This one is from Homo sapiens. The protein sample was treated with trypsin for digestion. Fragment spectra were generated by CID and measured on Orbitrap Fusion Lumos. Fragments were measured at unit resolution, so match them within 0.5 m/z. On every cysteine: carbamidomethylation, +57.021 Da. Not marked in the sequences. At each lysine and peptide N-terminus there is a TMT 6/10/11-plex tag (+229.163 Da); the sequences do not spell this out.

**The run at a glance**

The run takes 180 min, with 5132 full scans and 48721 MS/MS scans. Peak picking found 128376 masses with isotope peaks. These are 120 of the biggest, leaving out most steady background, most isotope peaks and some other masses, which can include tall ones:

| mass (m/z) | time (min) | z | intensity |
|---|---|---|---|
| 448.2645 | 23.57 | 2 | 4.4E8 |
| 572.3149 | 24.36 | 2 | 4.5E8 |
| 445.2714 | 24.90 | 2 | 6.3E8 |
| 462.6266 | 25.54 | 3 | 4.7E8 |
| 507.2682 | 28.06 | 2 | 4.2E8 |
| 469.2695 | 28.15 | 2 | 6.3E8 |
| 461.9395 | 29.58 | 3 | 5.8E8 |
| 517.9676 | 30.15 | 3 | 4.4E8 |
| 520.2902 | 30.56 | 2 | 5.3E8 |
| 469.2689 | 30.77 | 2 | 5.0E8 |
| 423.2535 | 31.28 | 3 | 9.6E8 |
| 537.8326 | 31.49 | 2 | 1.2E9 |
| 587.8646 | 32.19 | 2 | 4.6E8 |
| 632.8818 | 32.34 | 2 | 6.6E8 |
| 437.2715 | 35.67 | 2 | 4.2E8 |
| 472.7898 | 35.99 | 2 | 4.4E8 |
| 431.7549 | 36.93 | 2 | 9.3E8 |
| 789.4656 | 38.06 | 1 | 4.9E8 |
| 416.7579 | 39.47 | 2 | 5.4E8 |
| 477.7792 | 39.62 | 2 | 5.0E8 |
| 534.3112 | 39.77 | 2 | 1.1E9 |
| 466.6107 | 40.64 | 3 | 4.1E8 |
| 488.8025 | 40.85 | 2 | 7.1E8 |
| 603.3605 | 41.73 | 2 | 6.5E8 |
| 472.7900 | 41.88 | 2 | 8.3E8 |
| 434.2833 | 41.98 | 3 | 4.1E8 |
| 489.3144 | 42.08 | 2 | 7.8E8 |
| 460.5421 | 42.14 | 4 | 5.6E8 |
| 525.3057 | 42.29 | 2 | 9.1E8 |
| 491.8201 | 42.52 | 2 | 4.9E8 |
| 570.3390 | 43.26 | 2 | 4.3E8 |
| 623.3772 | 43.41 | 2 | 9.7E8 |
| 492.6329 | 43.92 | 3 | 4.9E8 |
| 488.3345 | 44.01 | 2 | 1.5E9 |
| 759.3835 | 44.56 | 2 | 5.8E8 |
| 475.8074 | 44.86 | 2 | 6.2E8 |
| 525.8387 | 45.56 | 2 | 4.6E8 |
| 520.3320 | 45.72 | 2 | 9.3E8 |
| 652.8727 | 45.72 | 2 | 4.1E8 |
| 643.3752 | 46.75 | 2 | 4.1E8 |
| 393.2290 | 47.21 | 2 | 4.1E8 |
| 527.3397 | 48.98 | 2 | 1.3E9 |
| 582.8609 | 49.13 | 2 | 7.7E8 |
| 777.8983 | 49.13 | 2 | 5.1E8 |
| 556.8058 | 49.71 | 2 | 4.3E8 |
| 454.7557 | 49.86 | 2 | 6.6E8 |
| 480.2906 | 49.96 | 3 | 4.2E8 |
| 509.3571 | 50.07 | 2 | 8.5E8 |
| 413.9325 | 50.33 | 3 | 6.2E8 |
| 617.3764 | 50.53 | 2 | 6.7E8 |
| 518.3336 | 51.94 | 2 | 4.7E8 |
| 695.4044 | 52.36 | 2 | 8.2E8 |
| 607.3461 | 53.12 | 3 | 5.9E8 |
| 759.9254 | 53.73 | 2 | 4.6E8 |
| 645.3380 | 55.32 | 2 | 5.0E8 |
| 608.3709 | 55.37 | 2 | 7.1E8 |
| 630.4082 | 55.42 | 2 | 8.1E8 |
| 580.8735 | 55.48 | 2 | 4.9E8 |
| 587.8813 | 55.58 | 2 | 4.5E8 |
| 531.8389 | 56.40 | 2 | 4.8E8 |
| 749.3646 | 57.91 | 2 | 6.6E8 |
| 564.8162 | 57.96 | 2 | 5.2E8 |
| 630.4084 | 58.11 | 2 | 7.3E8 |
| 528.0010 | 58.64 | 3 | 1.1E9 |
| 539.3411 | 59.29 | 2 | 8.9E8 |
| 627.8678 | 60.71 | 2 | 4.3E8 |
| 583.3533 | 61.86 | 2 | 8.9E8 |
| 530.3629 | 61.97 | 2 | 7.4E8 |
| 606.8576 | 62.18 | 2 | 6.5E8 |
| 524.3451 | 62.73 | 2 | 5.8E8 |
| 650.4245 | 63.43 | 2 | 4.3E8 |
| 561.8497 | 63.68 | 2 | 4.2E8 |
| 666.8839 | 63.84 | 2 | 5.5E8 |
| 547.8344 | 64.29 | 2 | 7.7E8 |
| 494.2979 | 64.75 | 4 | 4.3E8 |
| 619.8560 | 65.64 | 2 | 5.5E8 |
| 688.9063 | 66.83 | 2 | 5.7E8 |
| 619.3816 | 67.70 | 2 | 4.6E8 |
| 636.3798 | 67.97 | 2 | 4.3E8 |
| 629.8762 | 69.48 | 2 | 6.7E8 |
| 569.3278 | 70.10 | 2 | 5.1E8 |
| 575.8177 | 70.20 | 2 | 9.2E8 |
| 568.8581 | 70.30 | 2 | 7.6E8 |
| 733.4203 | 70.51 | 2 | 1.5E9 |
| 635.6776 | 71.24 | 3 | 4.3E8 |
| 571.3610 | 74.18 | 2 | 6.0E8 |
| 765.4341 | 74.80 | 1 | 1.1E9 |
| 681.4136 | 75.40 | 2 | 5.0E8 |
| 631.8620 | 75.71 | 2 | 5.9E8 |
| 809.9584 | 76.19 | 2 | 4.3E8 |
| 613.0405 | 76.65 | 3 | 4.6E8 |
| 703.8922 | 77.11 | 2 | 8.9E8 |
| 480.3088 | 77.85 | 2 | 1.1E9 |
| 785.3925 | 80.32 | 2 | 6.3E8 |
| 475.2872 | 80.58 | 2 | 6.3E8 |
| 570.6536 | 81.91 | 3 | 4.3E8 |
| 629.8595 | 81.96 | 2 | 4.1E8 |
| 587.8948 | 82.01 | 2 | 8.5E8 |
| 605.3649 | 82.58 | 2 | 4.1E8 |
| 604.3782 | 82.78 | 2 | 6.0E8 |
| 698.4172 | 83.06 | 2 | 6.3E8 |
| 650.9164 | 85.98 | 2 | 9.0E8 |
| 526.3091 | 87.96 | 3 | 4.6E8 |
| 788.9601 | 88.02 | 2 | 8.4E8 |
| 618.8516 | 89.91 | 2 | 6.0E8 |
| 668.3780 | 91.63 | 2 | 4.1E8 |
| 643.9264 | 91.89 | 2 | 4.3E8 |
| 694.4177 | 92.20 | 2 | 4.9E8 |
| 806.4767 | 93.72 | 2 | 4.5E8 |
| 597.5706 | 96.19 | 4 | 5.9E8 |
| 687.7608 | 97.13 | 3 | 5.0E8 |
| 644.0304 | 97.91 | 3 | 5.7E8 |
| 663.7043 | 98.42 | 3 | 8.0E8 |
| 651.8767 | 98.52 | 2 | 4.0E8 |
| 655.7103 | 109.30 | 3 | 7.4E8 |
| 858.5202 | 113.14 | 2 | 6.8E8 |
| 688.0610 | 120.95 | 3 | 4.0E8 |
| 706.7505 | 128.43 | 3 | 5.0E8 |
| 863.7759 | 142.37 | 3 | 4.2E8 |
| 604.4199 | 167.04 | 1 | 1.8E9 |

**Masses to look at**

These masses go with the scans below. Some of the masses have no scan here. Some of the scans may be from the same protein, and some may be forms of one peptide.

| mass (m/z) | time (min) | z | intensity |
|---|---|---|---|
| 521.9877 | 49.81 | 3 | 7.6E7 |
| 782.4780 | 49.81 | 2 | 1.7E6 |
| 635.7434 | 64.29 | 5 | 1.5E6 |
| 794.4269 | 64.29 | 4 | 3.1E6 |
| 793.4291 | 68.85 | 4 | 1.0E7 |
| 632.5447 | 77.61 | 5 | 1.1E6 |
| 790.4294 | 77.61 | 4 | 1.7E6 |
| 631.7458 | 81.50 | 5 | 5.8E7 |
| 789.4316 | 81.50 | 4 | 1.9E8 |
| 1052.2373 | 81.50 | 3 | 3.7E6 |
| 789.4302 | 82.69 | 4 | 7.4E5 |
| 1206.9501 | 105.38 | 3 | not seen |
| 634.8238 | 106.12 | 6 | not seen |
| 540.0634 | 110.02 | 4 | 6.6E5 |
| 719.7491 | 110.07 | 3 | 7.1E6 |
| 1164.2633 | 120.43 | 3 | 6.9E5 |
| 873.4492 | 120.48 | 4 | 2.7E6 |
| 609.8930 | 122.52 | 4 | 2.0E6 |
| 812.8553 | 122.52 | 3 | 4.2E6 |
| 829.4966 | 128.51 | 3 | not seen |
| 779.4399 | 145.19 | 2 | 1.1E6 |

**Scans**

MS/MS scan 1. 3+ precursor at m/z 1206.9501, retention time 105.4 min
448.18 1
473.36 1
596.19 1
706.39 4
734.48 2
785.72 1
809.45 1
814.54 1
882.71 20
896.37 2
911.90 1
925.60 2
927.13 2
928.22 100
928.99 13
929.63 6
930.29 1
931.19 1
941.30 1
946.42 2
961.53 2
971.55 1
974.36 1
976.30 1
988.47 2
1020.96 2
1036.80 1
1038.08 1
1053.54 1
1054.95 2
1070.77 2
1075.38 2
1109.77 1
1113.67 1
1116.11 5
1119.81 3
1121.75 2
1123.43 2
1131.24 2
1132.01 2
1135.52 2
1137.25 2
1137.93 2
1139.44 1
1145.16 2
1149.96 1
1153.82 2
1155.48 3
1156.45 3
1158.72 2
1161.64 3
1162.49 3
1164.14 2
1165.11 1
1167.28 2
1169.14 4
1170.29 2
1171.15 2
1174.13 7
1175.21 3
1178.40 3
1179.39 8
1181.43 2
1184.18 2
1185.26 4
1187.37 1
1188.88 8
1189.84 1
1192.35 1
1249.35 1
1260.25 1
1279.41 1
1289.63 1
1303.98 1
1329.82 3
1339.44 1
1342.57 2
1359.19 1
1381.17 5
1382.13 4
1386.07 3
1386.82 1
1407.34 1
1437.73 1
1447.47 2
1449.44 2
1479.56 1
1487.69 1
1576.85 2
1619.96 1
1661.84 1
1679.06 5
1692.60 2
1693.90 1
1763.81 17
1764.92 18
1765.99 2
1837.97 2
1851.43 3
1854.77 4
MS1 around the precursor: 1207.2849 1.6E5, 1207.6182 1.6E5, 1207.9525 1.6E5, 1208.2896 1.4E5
Assignment: unassigned

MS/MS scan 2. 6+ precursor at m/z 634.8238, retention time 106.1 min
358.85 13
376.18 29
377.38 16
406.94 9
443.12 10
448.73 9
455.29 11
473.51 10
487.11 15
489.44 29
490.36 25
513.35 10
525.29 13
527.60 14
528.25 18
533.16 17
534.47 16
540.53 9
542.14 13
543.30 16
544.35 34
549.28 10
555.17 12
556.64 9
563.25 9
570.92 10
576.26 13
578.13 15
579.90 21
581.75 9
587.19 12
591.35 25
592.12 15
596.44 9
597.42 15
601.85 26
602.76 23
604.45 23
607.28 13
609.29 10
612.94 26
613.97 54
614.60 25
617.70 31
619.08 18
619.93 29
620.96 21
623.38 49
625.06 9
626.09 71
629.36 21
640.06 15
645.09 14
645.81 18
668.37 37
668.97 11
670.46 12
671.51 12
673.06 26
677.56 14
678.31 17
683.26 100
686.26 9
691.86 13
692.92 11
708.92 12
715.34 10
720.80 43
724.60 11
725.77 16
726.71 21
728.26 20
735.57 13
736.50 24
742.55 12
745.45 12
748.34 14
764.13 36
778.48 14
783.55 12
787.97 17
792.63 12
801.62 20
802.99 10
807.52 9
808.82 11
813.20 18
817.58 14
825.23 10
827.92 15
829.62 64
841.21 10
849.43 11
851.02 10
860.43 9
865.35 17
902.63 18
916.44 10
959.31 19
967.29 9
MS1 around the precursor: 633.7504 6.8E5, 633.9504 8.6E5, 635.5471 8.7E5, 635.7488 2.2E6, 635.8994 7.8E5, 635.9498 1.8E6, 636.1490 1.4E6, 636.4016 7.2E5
Assignment: no reliable match

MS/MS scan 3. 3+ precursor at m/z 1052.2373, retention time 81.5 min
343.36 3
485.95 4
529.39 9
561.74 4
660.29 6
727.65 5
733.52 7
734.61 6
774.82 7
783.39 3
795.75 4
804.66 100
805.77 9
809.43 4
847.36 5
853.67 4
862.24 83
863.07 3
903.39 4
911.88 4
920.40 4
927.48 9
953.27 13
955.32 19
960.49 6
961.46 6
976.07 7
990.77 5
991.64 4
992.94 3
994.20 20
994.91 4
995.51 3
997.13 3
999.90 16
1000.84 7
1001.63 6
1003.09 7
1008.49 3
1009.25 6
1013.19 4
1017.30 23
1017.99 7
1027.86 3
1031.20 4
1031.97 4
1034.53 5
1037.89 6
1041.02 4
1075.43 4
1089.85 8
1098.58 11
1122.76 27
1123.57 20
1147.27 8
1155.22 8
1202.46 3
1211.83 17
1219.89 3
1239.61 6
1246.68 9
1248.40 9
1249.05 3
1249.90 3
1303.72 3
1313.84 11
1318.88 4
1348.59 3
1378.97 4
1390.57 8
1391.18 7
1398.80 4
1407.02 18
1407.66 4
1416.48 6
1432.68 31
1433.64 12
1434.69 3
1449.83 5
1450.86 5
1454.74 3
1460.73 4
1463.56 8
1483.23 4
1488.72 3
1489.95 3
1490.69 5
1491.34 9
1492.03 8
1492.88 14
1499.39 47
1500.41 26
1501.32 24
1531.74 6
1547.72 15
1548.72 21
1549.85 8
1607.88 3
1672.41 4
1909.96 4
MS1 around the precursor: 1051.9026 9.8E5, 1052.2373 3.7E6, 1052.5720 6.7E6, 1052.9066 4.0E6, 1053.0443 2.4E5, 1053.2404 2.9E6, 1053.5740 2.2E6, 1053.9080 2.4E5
Assignment: LGEMWNNTAADDKQPYEKK
Estimated probability: 99%
Assignments: 343.36 b1; 529.39 b3; 733.52 y2; 804.66 y7++; 862.24 y8++; 927.48 b18+++; 953.27 b13++; 955.32 y10++; 960.49 b6; 990.77 y11++; 1017.30 b14++; 1098.58 y13++; 1122.76 y5; 1123.57 y5 M+1; 1147.27 b16++; 1155.22 y14++; 1211.83 b17++; 1246.68 b9; 1248.40 y15++; 1313.84 y16++; 1390.57 b18++; 1407.02 y18++; 1432.68 b11; 1433.64 b11 M+1; 1547.72 b12

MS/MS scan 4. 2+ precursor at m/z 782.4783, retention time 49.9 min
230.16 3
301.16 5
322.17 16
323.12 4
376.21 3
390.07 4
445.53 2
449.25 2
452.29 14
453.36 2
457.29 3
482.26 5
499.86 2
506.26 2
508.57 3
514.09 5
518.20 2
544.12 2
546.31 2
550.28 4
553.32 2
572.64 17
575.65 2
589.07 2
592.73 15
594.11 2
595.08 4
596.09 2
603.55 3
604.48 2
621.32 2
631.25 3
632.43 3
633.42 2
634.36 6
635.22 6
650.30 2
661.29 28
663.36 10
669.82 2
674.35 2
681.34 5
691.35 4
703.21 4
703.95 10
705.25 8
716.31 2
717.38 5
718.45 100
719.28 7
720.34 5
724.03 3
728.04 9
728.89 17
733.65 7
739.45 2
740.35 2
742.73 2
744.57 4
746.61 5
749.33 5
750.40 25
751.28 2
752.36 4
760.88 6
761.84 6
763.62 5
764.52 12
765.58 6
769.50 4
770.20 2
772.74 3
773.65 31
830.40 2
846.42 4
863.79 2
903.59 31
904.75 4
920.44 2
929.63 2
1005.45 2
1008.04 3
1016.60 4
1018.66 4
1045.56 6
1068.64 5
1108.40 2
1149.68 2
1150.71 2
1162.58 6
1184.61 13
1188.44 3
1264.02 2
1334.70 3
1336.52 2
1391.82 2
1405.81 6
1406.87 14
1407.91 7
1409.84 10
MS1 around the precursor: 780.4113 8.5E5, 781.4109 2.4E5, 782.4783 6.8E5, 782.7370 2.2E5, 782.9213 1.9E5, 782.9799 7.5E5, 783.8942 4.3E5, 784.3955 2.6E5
Assignment: ANMDGLKK
Estimated probability: 99%
Assignments: 301.16 b1; 376.21 y1; 452.29 y4++; 518.20 a3; 661.29 b4; 718.45 b5; 719.28 b5 M+1; 733.65 y2; 773.65 precursor-H2O++; 903.59 y4; 904.75 y4 M+1; 1018.66 y5

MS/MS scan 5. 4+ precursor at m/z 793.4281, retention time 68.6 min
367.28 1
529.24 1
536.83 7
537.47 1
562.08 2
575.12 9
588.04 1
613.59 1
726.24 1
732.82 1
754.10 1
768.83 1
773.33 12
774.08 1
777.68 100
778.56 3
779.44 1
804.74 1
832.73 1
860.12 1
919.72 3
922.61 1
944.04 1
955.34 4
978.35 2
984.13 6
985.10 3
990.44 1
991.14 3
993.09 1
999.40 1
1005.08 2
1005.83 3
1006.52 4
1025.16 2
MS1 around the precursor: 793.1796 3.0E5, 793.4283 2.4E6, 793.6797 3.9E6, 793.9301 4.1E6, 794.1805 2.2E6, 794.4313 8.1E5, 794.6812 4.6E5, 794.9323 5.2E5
Assignment: LGEM(ox)WNNTAADDKQPYEKK
Estimated probability: 90%
Assignments: 562.08 y5++; 773.33 b12-H2O++; 919.72 y9++; 955.34 y10++

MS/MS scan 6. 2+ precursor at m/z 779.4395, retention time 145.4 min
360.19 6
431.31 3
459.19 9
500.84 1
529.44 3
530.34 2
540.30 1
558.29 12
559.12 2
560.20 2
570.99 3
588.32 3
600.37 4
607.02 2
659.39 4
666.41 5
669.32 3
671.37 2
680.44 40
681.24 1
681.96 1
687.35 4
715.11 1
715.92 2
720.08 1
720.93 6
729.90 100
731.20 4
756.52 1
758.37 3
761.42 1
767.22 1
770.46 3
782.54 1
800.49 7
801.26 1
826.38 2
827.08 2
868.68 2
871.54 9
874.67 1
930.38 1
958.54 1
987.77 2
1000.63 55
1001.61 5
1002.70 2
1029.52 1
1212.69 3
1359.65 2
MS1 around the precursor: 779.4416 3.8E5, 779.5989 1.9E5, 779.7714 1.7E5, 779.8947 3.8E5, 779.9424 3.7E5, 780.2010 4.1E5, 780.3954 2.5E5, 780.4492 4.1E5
Assignment: no confident match

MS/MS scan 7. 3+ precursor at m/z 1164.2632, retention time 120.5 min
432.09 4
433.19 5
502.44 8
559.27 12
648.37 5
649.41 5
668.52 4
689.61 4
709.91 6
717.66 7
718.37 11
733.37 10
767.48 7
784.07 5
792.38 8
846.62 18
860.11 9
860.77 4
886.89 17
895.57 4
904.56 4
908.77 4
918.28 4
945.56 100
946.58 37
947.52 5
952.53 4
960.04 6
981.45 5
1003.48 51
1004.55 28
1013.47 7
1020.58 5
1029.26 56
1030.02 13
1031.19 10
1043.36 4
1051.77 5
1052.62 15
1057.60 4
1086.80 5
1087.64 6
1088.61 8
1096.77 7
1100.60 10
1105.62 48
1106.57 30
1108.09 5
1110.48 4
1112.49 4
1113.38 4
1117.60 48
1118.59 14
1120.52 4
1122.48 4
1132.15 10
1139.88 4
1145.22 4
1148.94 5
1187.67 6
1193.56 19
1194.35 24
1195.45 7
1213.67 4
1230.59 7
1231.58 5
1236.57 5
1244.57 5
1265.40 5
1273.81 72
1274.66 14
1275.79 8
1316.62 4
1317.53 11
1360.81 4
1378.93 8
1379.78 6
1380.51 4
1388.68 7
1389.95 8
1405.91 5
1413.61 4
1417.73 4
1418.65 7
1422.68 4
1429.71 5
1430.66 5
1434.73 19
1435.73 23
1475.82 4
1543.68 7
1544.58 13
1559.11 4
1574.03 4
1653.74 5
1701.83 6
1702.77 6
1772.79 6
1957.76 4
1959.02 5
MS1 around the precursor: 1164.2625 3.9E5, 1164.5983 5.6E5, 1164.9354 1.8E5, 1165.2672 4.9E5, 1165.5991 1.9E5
Assignment: EFVQLVCPDAGQQAGQVGFLNPNGSSQGK
Estimated probability: 99%
Assignments: 433.19 y2; 502.44 y8++; 559.27 y9++; 648.37 y4; 718.37 y5-NH3 or y12++; 733.37 b4; 767.48 y13++; 792.38 y6; 846.62 b5; 860.11 y15++; 886.89 b14++; 895.57 y16++; 945.56 b6; 946.58 b6 M+1; 1003.48 y8; 1004.55 y8 M+1; 1029.26 b17++; 1057.60 b18++; 1088.61 b7-NH3; 1100.60 y9-NH3; 1105.62 b7; 1106.57 b7 M+1; 1117.60 y9; 1118.59 y9 M+1; 1145.22 y21++; 1187.67 b20++; 1193.56 y22++; 1213.67 y10-NH3; 1230.59 y10; 1231.58 y10 M+1; 1244.57 b21++; 1273.81 y23++; 1317.53 b9; 1388.68 b10; 1434.73 y12; 1701.83 b13; 1702.77 b13 M+1; 1772.79 b14

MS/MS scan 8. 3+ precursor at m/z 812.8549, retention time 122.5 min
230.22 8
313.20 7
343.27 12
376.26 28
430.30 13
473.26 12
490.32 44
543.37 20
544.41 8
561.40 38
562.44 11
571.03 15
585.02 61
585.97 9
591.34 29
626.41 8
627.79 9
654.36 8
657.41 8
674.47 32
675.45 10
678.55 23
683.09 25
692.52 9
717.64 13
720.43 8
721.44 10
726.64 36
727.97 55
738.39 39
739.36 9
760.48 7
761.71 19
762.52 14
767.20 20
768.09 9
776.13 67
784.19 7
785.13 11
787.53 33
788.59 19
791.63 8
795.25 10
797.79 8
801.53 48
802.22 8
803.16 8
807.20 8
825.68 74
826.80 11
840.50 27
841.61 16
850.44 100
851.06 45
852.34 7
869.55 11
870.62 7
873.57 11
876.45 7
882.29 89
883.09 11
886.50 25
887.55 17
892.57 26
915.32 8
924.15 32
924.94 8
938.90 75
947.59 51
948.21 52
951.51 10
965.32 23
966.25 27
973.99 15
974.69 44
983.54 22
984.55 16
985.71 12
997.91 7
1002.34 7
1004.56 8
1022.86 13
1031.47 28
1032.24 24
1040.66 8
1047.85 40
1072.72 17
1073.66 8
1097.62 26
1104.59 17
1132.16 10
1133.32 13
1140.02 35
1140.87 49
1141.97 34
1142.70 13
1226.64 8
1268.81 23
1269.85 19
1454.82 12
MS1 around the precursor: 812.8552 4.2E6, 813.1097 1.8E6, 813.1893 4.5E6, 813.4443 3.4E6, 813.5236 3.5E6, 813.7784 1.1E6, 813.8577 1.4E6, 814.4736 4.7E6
Assignment: LSLPNGKPVSVVLLANK
Estimated probability: 99%
Assignments: 343.27 b1; 376.26 y1; 430.30 b2; 473.26 y2-NH3; 490.32 y2; 543.37 b3 or y3-H2O; 561.40 y3; 562.44 y3 M+1; 585.02 b7++; 657.41 y4-NH3; 674.47 y4; 675.45 y4 M+1; 683.09 b9++; 717.64 b10-H2O++; 726.64 b10++; 767.20 b11-H2O++; 776.13 b11++; 787.53 y5; 788.59 y5 M+1; 807.20 precursor-H2O+++; 825.68 b12++; 869.55 y6-NH3; 870.62 y6-NH3 M+1; 882.29 b13++; 886.50 y6; 887.55 y6 M+1; 938.90 b14++; 947.59 y14++; 965.32 b15-H2O++; 973.99 b15++; 985.71 y7; 1031.47 b16++; 1047.85 y16++; 1072.72 y8; 1073.66 y8 M+1; 1268.81 y10; 1269.85 y10 M+1

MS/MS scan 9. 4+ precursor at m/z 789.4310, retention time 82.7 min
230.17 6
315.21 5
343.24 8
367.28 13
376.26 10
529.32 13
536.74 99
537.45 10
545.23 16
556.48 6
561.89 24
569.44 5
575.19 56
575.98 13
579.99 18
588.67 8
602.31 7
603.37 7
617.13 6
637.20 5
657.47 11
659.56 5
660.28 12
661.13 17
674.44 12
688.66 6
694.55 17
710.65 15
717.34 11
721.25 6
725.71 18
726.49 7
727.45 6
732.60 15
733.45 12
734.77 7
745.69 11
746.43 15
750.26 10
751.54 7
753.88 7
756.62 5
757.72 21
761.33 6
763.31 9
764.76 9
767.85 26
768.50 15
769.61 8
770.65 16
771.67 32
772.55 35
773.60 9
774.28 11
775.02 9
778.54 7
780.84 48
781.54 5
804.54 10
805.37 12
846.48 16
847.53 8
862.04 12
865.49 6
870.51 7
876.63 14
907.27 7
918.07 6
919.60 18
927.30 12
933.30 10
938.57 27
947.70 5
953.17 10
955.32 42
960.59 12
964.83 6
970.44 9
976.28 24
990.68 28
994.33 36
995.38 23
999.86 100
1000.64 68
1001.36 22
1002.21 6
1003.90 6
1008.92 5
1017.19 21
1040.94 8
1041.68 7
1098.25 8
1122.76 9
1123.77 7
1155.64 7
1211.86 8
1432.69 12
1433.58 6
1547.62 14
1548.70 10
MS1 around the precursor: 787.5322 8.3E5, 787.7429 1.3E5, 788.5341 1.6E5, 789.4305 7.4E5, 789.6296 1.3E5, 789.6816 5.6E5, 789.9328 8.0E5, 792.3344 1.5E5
The same neutral mass as scan 3, in a different charge state. Shared peaks include that scan's b17++, b18+++, y5, y7++, y8++, y10++, y11++ and y13++.
Assignment: LGEMWNNTAADDKQPYEKK
Estimated probability: 99%
Assignments: 315.21 a1; 343.24 b1; 367.28 y2++; 376.26 y1; 529.32 b3; 561.89 y5++; 637.20 y10+++; 659.56 b10++; 660.28 b4; 694.55 y12+++; 717.34 b11++; 732.60 y13+++; 770.65 y14+++; 774.28 b12++; 804.54 y7++; 846.48 b5; 847.53 b5 M+1; 862.04 y8++; 919.60 y9++; 927.30 b18+++; 953.17 b13++; 955.32 y10++; 960.59 b6; 990.68 y11++; 1017.19 b14++; 1040.94 y12++; 1098.25 y13++; 1122.76 y5; 1123.77 y5 M+1; 1211.86 b17++; 1432.69 b11; 1433.58 b11 M+1; 1547.62 b12; 1548.70 b12 M+1

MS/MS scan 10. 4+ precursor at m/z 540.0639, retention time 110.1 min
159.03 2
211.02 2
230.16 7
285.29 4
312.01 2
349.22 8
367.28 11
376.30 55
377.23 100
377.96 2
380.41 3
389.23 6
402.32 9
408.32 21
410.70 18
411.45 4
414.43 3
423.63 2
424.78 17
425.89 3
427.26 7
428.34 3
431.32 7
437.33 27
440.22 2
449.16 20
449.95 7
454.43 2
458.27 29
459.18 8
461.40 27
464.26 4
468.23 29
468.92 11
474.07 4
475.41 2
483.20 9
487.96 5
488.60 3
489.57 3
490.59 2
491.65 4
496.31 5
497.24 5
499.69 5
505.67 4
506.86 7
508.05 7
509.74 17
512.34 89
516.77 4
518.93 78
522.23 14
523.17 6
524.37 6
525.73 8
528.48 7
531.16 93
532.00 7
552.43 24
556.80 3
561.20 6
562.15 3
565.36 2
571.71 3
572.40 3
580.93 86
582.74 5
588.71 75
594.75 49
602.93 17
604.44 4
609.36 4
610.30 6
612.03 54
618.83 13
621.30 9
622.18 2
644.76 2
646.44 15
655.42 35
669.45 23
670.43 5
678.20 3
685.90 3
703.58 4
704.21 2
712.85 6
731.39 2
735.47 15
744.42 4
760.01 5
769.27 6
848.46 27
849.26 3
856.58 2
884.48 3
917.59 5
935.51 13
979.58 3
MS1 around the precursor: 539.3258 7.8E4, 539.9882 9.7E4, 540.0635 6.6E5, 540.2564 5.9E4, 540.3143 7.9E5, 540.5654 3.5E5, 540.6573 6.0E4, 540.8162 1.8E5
Assignment: MFIGGLSWDTSKK
Estimated probability: 99%
Assignments: 159.03 imm. W; 367.28 y2++; 376.30 y1; 408.32 y6+++; 424.78 b6++; 437.33 y7+++; 461.40 y4++; 468.23 b7++; 518.93 y5++; 552.43 b8-H2O++; 602.93 y6-H2O++; 612.03 y6++; 618.83 b9++; 621.30 b3; 622.18 b3 M+1; 646.44 y7-H2O++; 655.42 y7++; 669.45 b10++; 735.47 b5; 848.46 b6; 849.26 b6 M+1; 935.51 b7

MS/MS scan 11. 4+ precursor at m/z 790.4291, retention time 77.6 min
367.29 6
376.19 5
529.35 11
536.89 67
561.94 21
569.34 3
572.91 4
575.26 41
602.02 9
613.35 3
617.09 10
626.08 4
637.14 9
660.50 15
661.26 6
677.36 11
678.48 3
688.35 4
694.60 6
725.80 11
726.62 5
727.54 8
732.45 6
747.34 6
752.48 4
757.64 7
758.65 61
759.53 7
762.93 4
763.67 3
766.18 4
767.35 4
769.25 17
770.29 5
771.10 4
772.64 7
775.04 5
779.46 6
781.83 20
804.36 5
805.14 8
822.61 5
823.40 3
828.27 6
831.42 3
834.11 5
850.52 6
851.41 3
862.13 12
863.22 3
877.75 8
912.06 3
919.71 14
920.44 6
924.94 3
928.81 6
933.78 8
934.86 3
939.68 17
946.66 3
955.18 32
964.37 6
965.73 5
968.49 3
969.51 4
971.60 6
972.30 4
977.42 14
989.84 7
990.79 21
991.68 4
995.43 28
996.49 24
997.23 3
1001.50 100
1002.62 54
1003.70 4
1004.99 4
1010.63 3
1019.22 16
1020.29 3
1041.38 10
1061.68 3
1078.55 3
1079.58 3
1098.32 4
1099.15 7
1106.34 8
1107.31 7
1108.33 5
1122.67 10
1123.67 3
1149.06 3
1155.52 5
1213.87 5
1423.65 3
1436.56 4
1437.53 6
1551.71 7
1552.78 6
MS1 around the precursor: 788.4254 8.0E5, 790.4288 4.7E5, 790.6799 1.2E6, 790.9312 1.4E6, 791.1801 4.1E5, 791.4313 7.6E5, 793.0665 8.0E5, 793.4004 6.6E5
Compared with scan 9, the neutral mass is about 3.99 Da heavier. Shared peaks include that scan's y5, y5++, y8++, y9++, y10+++, y11++, y12++ and y13++. Shifted by that mass, divided by the ion's charge: scan 9's b5 to 850.52, b6 to 964.37, b11 to 1436.56, b12 to 1551.71, b14++ to 1019.22.
Assignment: LGEMW(kyn)NNTAADDKQPYEKK
Estimated probability: 90%
Assignments: 376.19 y1; 529.35 b3; 561.94 y5++; 617.09 b9-H2O++ or y6-H2O++; 637.14 y10+++; 660.50 b4; 850.52 b5; 851.41 b5 M+1; 862.13 y8++; 877.75 y16+++; 919.71 y9++; 939.68 y18+++; 955.18 y10++ or b13++; 964.37 b6; 990.79 y11++; 1019.22 b14++; 1041.38 y12++; 1078.55 b7; 1098.32 y13++; 1122.67 y5; 1123.67 y5 M+1; 1149.06 b16++; 1436.56 b11; 1551.71 b12; 1552.78 b12 M+1

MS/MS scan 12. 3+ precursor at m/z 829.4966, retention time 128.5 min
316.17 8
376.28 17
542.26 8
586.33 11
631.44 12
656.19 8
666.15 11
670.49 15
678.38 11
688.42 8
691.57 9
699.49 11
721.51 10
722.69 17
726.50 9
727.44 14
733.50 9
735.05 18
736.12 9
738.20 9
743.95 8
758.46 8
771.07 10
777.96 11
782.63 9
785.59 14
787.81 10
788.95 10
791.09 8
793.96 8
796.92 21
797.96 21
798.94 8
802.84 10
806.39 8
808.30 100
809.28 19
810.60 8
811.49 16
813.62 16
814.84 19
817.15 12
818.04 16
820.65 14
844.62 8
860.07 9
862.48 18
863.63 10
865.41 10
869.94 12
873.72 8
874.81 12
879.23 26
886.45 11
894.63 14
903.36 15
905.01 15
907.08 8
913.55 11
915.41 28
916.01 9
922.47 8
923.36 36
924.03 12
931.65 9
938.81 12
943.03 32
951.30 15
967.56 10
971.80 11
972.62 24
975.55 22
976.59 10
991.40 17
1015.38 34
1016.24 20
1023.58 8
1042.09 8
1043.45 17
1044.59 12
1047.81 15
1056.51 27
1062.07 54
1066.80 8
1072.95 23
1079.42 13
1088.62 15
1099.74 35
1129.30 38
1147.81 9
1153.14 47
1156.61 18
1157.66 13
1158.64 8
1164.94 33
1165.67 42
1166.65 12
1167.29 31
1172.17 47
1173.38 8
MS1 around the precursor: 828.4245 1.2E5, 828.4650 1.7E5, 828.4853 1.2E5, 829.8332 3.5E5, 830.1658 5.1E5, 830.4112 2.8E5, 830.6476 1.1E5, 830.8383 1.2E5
Assignment: INEINTEINQLIEKK
Estimated probability: 99%
Assignments: 376.28 y1; 586.33 b3; 666.15 y7++; 699.49 b4; 722.69 y8++; 733.50 y2; 844.62 y3-H2O; 862.48 y3; 863.63 y3 M+1; 894.63 y11++; 951.30 y12++; 975.55 y4; 976.59 y4 M+1; 1015.38 y13++; 1043.45 b7; 1044.59 b7 M+1; 1072.95 y14++; 1088.62 y5; 1156.61 b8; 1157.66 b8 M+1

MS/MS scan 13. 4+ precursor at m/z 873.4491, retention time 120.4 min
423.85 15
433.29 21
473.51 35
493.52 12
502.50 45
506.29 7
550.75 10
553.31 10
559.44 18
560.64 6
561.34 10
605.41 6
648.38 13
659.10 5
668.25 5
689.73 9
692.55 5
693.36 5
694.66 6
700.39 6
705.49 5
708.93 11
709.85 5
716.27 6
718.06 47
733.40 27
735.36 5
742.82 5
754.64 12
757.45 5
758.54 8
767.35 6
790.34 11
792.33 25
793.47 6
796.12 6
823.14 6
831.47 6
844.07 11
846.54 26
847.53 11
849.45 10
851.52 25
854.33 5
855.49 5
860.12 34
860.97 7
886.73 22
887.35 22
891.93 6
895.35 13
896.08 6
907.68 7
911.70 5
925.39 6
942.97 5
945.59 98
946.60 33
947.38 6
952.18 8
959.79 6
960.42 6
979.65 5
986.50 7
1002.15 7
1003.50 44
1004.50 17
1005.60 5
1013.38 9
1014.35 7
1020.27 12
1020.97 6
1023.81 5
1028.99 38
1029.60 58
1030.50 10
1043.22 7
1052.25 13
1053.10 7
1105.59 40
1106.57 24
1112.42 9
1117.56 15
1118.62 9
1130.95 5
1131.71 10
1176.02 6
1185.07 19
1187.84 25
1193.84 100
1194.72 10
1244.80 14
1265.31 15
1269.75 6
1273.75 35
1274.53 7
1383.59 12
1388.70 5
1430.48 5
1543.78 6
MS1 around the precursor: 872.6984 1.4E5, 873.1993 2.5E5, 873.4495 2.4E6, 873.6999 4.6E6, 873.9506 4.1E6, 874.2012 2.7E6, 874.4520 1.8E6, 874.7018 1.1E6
The same neutral mass as scan 7, at another charge and at about the same time. Shared peaks include that scan's y8, y8++, y9, y9++, y15++, y16++, y22++ and y23++.
Assignment: EFVQLVCPDAGQQAGQVGFLNPNGSSQGK
Estimated probability: 99%
Assignments: 423.85 b5++; 433.29 y2; 502.50 y8++; 506.29 b2; 553.31 b7++; 559.44 y9++; 561.34 y3; 605.41 b3; 648.38 y4; 718.06 y12++; 733.40 b4; 735.36 y5; 792.33 y6; 793.47 y6 M+1; 831.47 y14++; 846.54 b5; 847.53 b5 M+1; 860.12 y15++; 895.35 y16++; 945.59 b6; 946.60 b6 M+1; 979.65 b16++; 986.50 y8-NH3; 1003.50 y8; 1004.50 y8 M+1; 1028.99 b17++; 1052.25 y19++; 1105.59 b7; 1106.57 b7 M+1; 1117.56 y9; 1118.62 y9 M+1; 1187.84 b20++; 1193.84 y22++; 1244.80 b21++; 1273.75 y23++; 1388.70 b10

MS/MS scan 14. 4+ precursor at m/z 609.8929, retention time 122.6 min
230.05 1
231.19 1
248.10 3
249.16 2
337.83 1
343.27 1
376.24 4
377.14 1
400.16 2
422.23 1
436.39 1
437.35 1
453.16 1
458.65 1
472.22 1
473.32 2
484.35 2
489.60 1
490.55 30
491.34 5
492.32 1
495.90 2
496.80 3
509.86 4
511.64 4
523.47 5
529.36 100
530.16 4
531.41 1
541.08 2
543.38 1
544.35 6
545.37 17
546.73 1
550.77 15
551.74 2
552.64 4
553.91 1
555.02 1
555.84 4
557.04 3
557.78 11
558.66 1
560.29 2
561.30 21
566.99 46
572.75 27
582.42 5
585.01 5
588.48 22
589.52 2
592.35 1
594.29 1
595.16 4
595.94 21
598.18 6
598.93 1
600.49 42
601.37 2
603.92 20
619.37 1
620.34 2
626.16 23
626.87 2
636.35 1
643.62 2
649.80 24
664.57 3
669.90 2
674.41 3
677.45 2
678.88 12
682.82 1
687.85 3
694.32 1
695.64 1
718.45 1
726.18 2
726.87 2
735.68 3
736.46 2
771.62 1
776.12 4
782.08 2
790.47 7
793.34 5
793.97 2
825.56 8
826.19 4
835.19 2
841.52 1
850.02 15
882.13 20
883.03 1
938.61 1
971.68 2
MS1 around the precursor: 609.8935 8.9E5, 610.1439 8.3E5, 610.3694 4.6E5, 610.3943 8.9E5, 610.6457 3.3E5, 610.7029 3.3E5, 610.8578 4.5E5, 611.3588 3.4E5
Same neutral mass as scan 8, at another charge and at about the same time. Recurring here: that scan's b11++, b12++, b13++, y1, y2, y3 and y4.
Assignment: LSLPNGKPVSVVLLANK
Estimated probability: 99%
Assignments: 376.24 y1; 377.14 y1 M+1; 490.55 y2; 544.35 y3-NH3; 561.30 y3; 674.41 y4; 776.12 b11++; 825.56 b12++; 882.13 b13++

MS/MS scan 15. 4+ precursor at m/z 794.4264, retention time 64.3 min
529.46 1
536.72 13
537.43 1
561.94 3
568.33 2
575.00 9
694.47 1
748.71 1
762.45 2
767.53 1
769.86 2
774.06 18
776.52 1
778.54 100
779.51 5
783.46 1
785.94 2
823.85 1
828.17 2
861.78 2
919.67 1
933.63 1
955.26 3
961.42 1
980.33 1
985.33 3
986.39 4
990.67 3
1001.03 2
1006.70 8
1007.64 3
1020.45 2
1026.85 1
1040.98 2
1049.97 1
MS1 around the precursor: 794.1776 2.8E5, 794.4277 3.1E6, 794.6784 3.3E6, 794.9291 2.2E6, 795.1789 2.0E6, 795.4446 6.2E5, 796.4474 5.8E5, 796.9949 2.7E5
Relative to scan 11, this peptide measures about 15.99 Da heavier. The peaks in common include that scan's y5++, y11++ and y12++.
Assignment: LGEM(ox)W(kyn)NNTAADDKQPYEKK
Estimated probability: 85%
Lower-ranked matches: none of these, 15%
Assignments: 561.94 y5++; 955.26 y10++; 990.67 y11++; 1040.98 y12++

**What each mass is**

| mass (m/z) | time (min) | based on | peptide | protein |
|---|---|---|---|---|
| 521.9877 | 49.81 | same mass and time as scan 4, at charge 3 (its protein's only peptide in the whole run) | ANMDGLKK | SRP14 (rests on one peptide) |
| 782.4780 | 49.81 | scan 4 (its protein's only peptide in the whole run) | ANMDGLKK | SRP14 (rests on one peptide) |
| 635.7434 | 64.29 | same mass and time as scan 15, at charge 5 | LGEM(ox)W(kyn)NNTAADDKQPYEKK | HMGB1 |
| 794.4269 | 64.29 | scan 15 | LGEM(ox)W(kyn)NNTAADDKQPYEKK | HMGB1 |
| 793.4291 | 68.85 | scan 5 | LGEM(ox)WNNTAADDKQPYEKK | HMGB1 |
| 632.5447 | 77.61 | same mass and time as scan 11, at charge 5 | LGEMW(kyn)NNTAADDKQPYEKK | HMGB1 |
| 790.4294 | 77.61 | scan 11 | LGEMW(kyn)NNTAADDKQPYEKK | HMGB1 |
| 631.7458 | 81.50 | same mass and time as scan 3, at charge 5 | LGEMWNNTAADDKQPYEKK | HMGB1 |
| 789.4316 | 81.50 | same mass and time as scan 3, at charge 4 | LGEMWNNTAADDKQPYEKK | HMGB1 |
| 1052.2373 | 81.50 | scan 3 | LGEMWNNTAADDKQPYEKK | HMGB1 |
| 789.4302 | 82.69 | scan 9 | LGEMWNNTAADDKQPYEKK | HMGB1 |
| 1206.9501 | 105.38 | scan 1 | unknown | - |
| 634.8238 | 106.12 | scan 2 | unknown | - |
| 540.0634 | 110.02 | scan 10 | MFIGGLSWDTSKK | HNRNPDL |
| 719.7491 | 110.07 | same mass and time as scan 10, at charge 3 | MFIGGLSWDTSKK | HNRNPDL |
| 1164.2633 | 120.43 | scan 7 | EFVQLVCPDAGQQAGQVGFLNPNGSSQGK | NFIA |
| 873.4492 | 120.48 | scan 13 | EFVQLVCPDAGQQAGQVGFLNPNGSSQGK | NFIA |
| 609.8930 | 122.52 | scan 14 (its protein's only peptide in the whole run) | LSLPNGKPVSVVLLANK | RAB38 (rests on one peptide) |
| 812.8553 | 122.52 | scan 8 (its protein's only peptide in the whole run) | LSLPNGKPVSVVLLANK | RAB38 (rests on one peptide) |
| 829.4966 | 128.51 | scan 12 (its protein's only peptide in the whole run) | INEINTEINQLIEKK | IFT81 (rests on one peptide) |
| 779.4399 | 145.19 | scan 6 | unknown | - |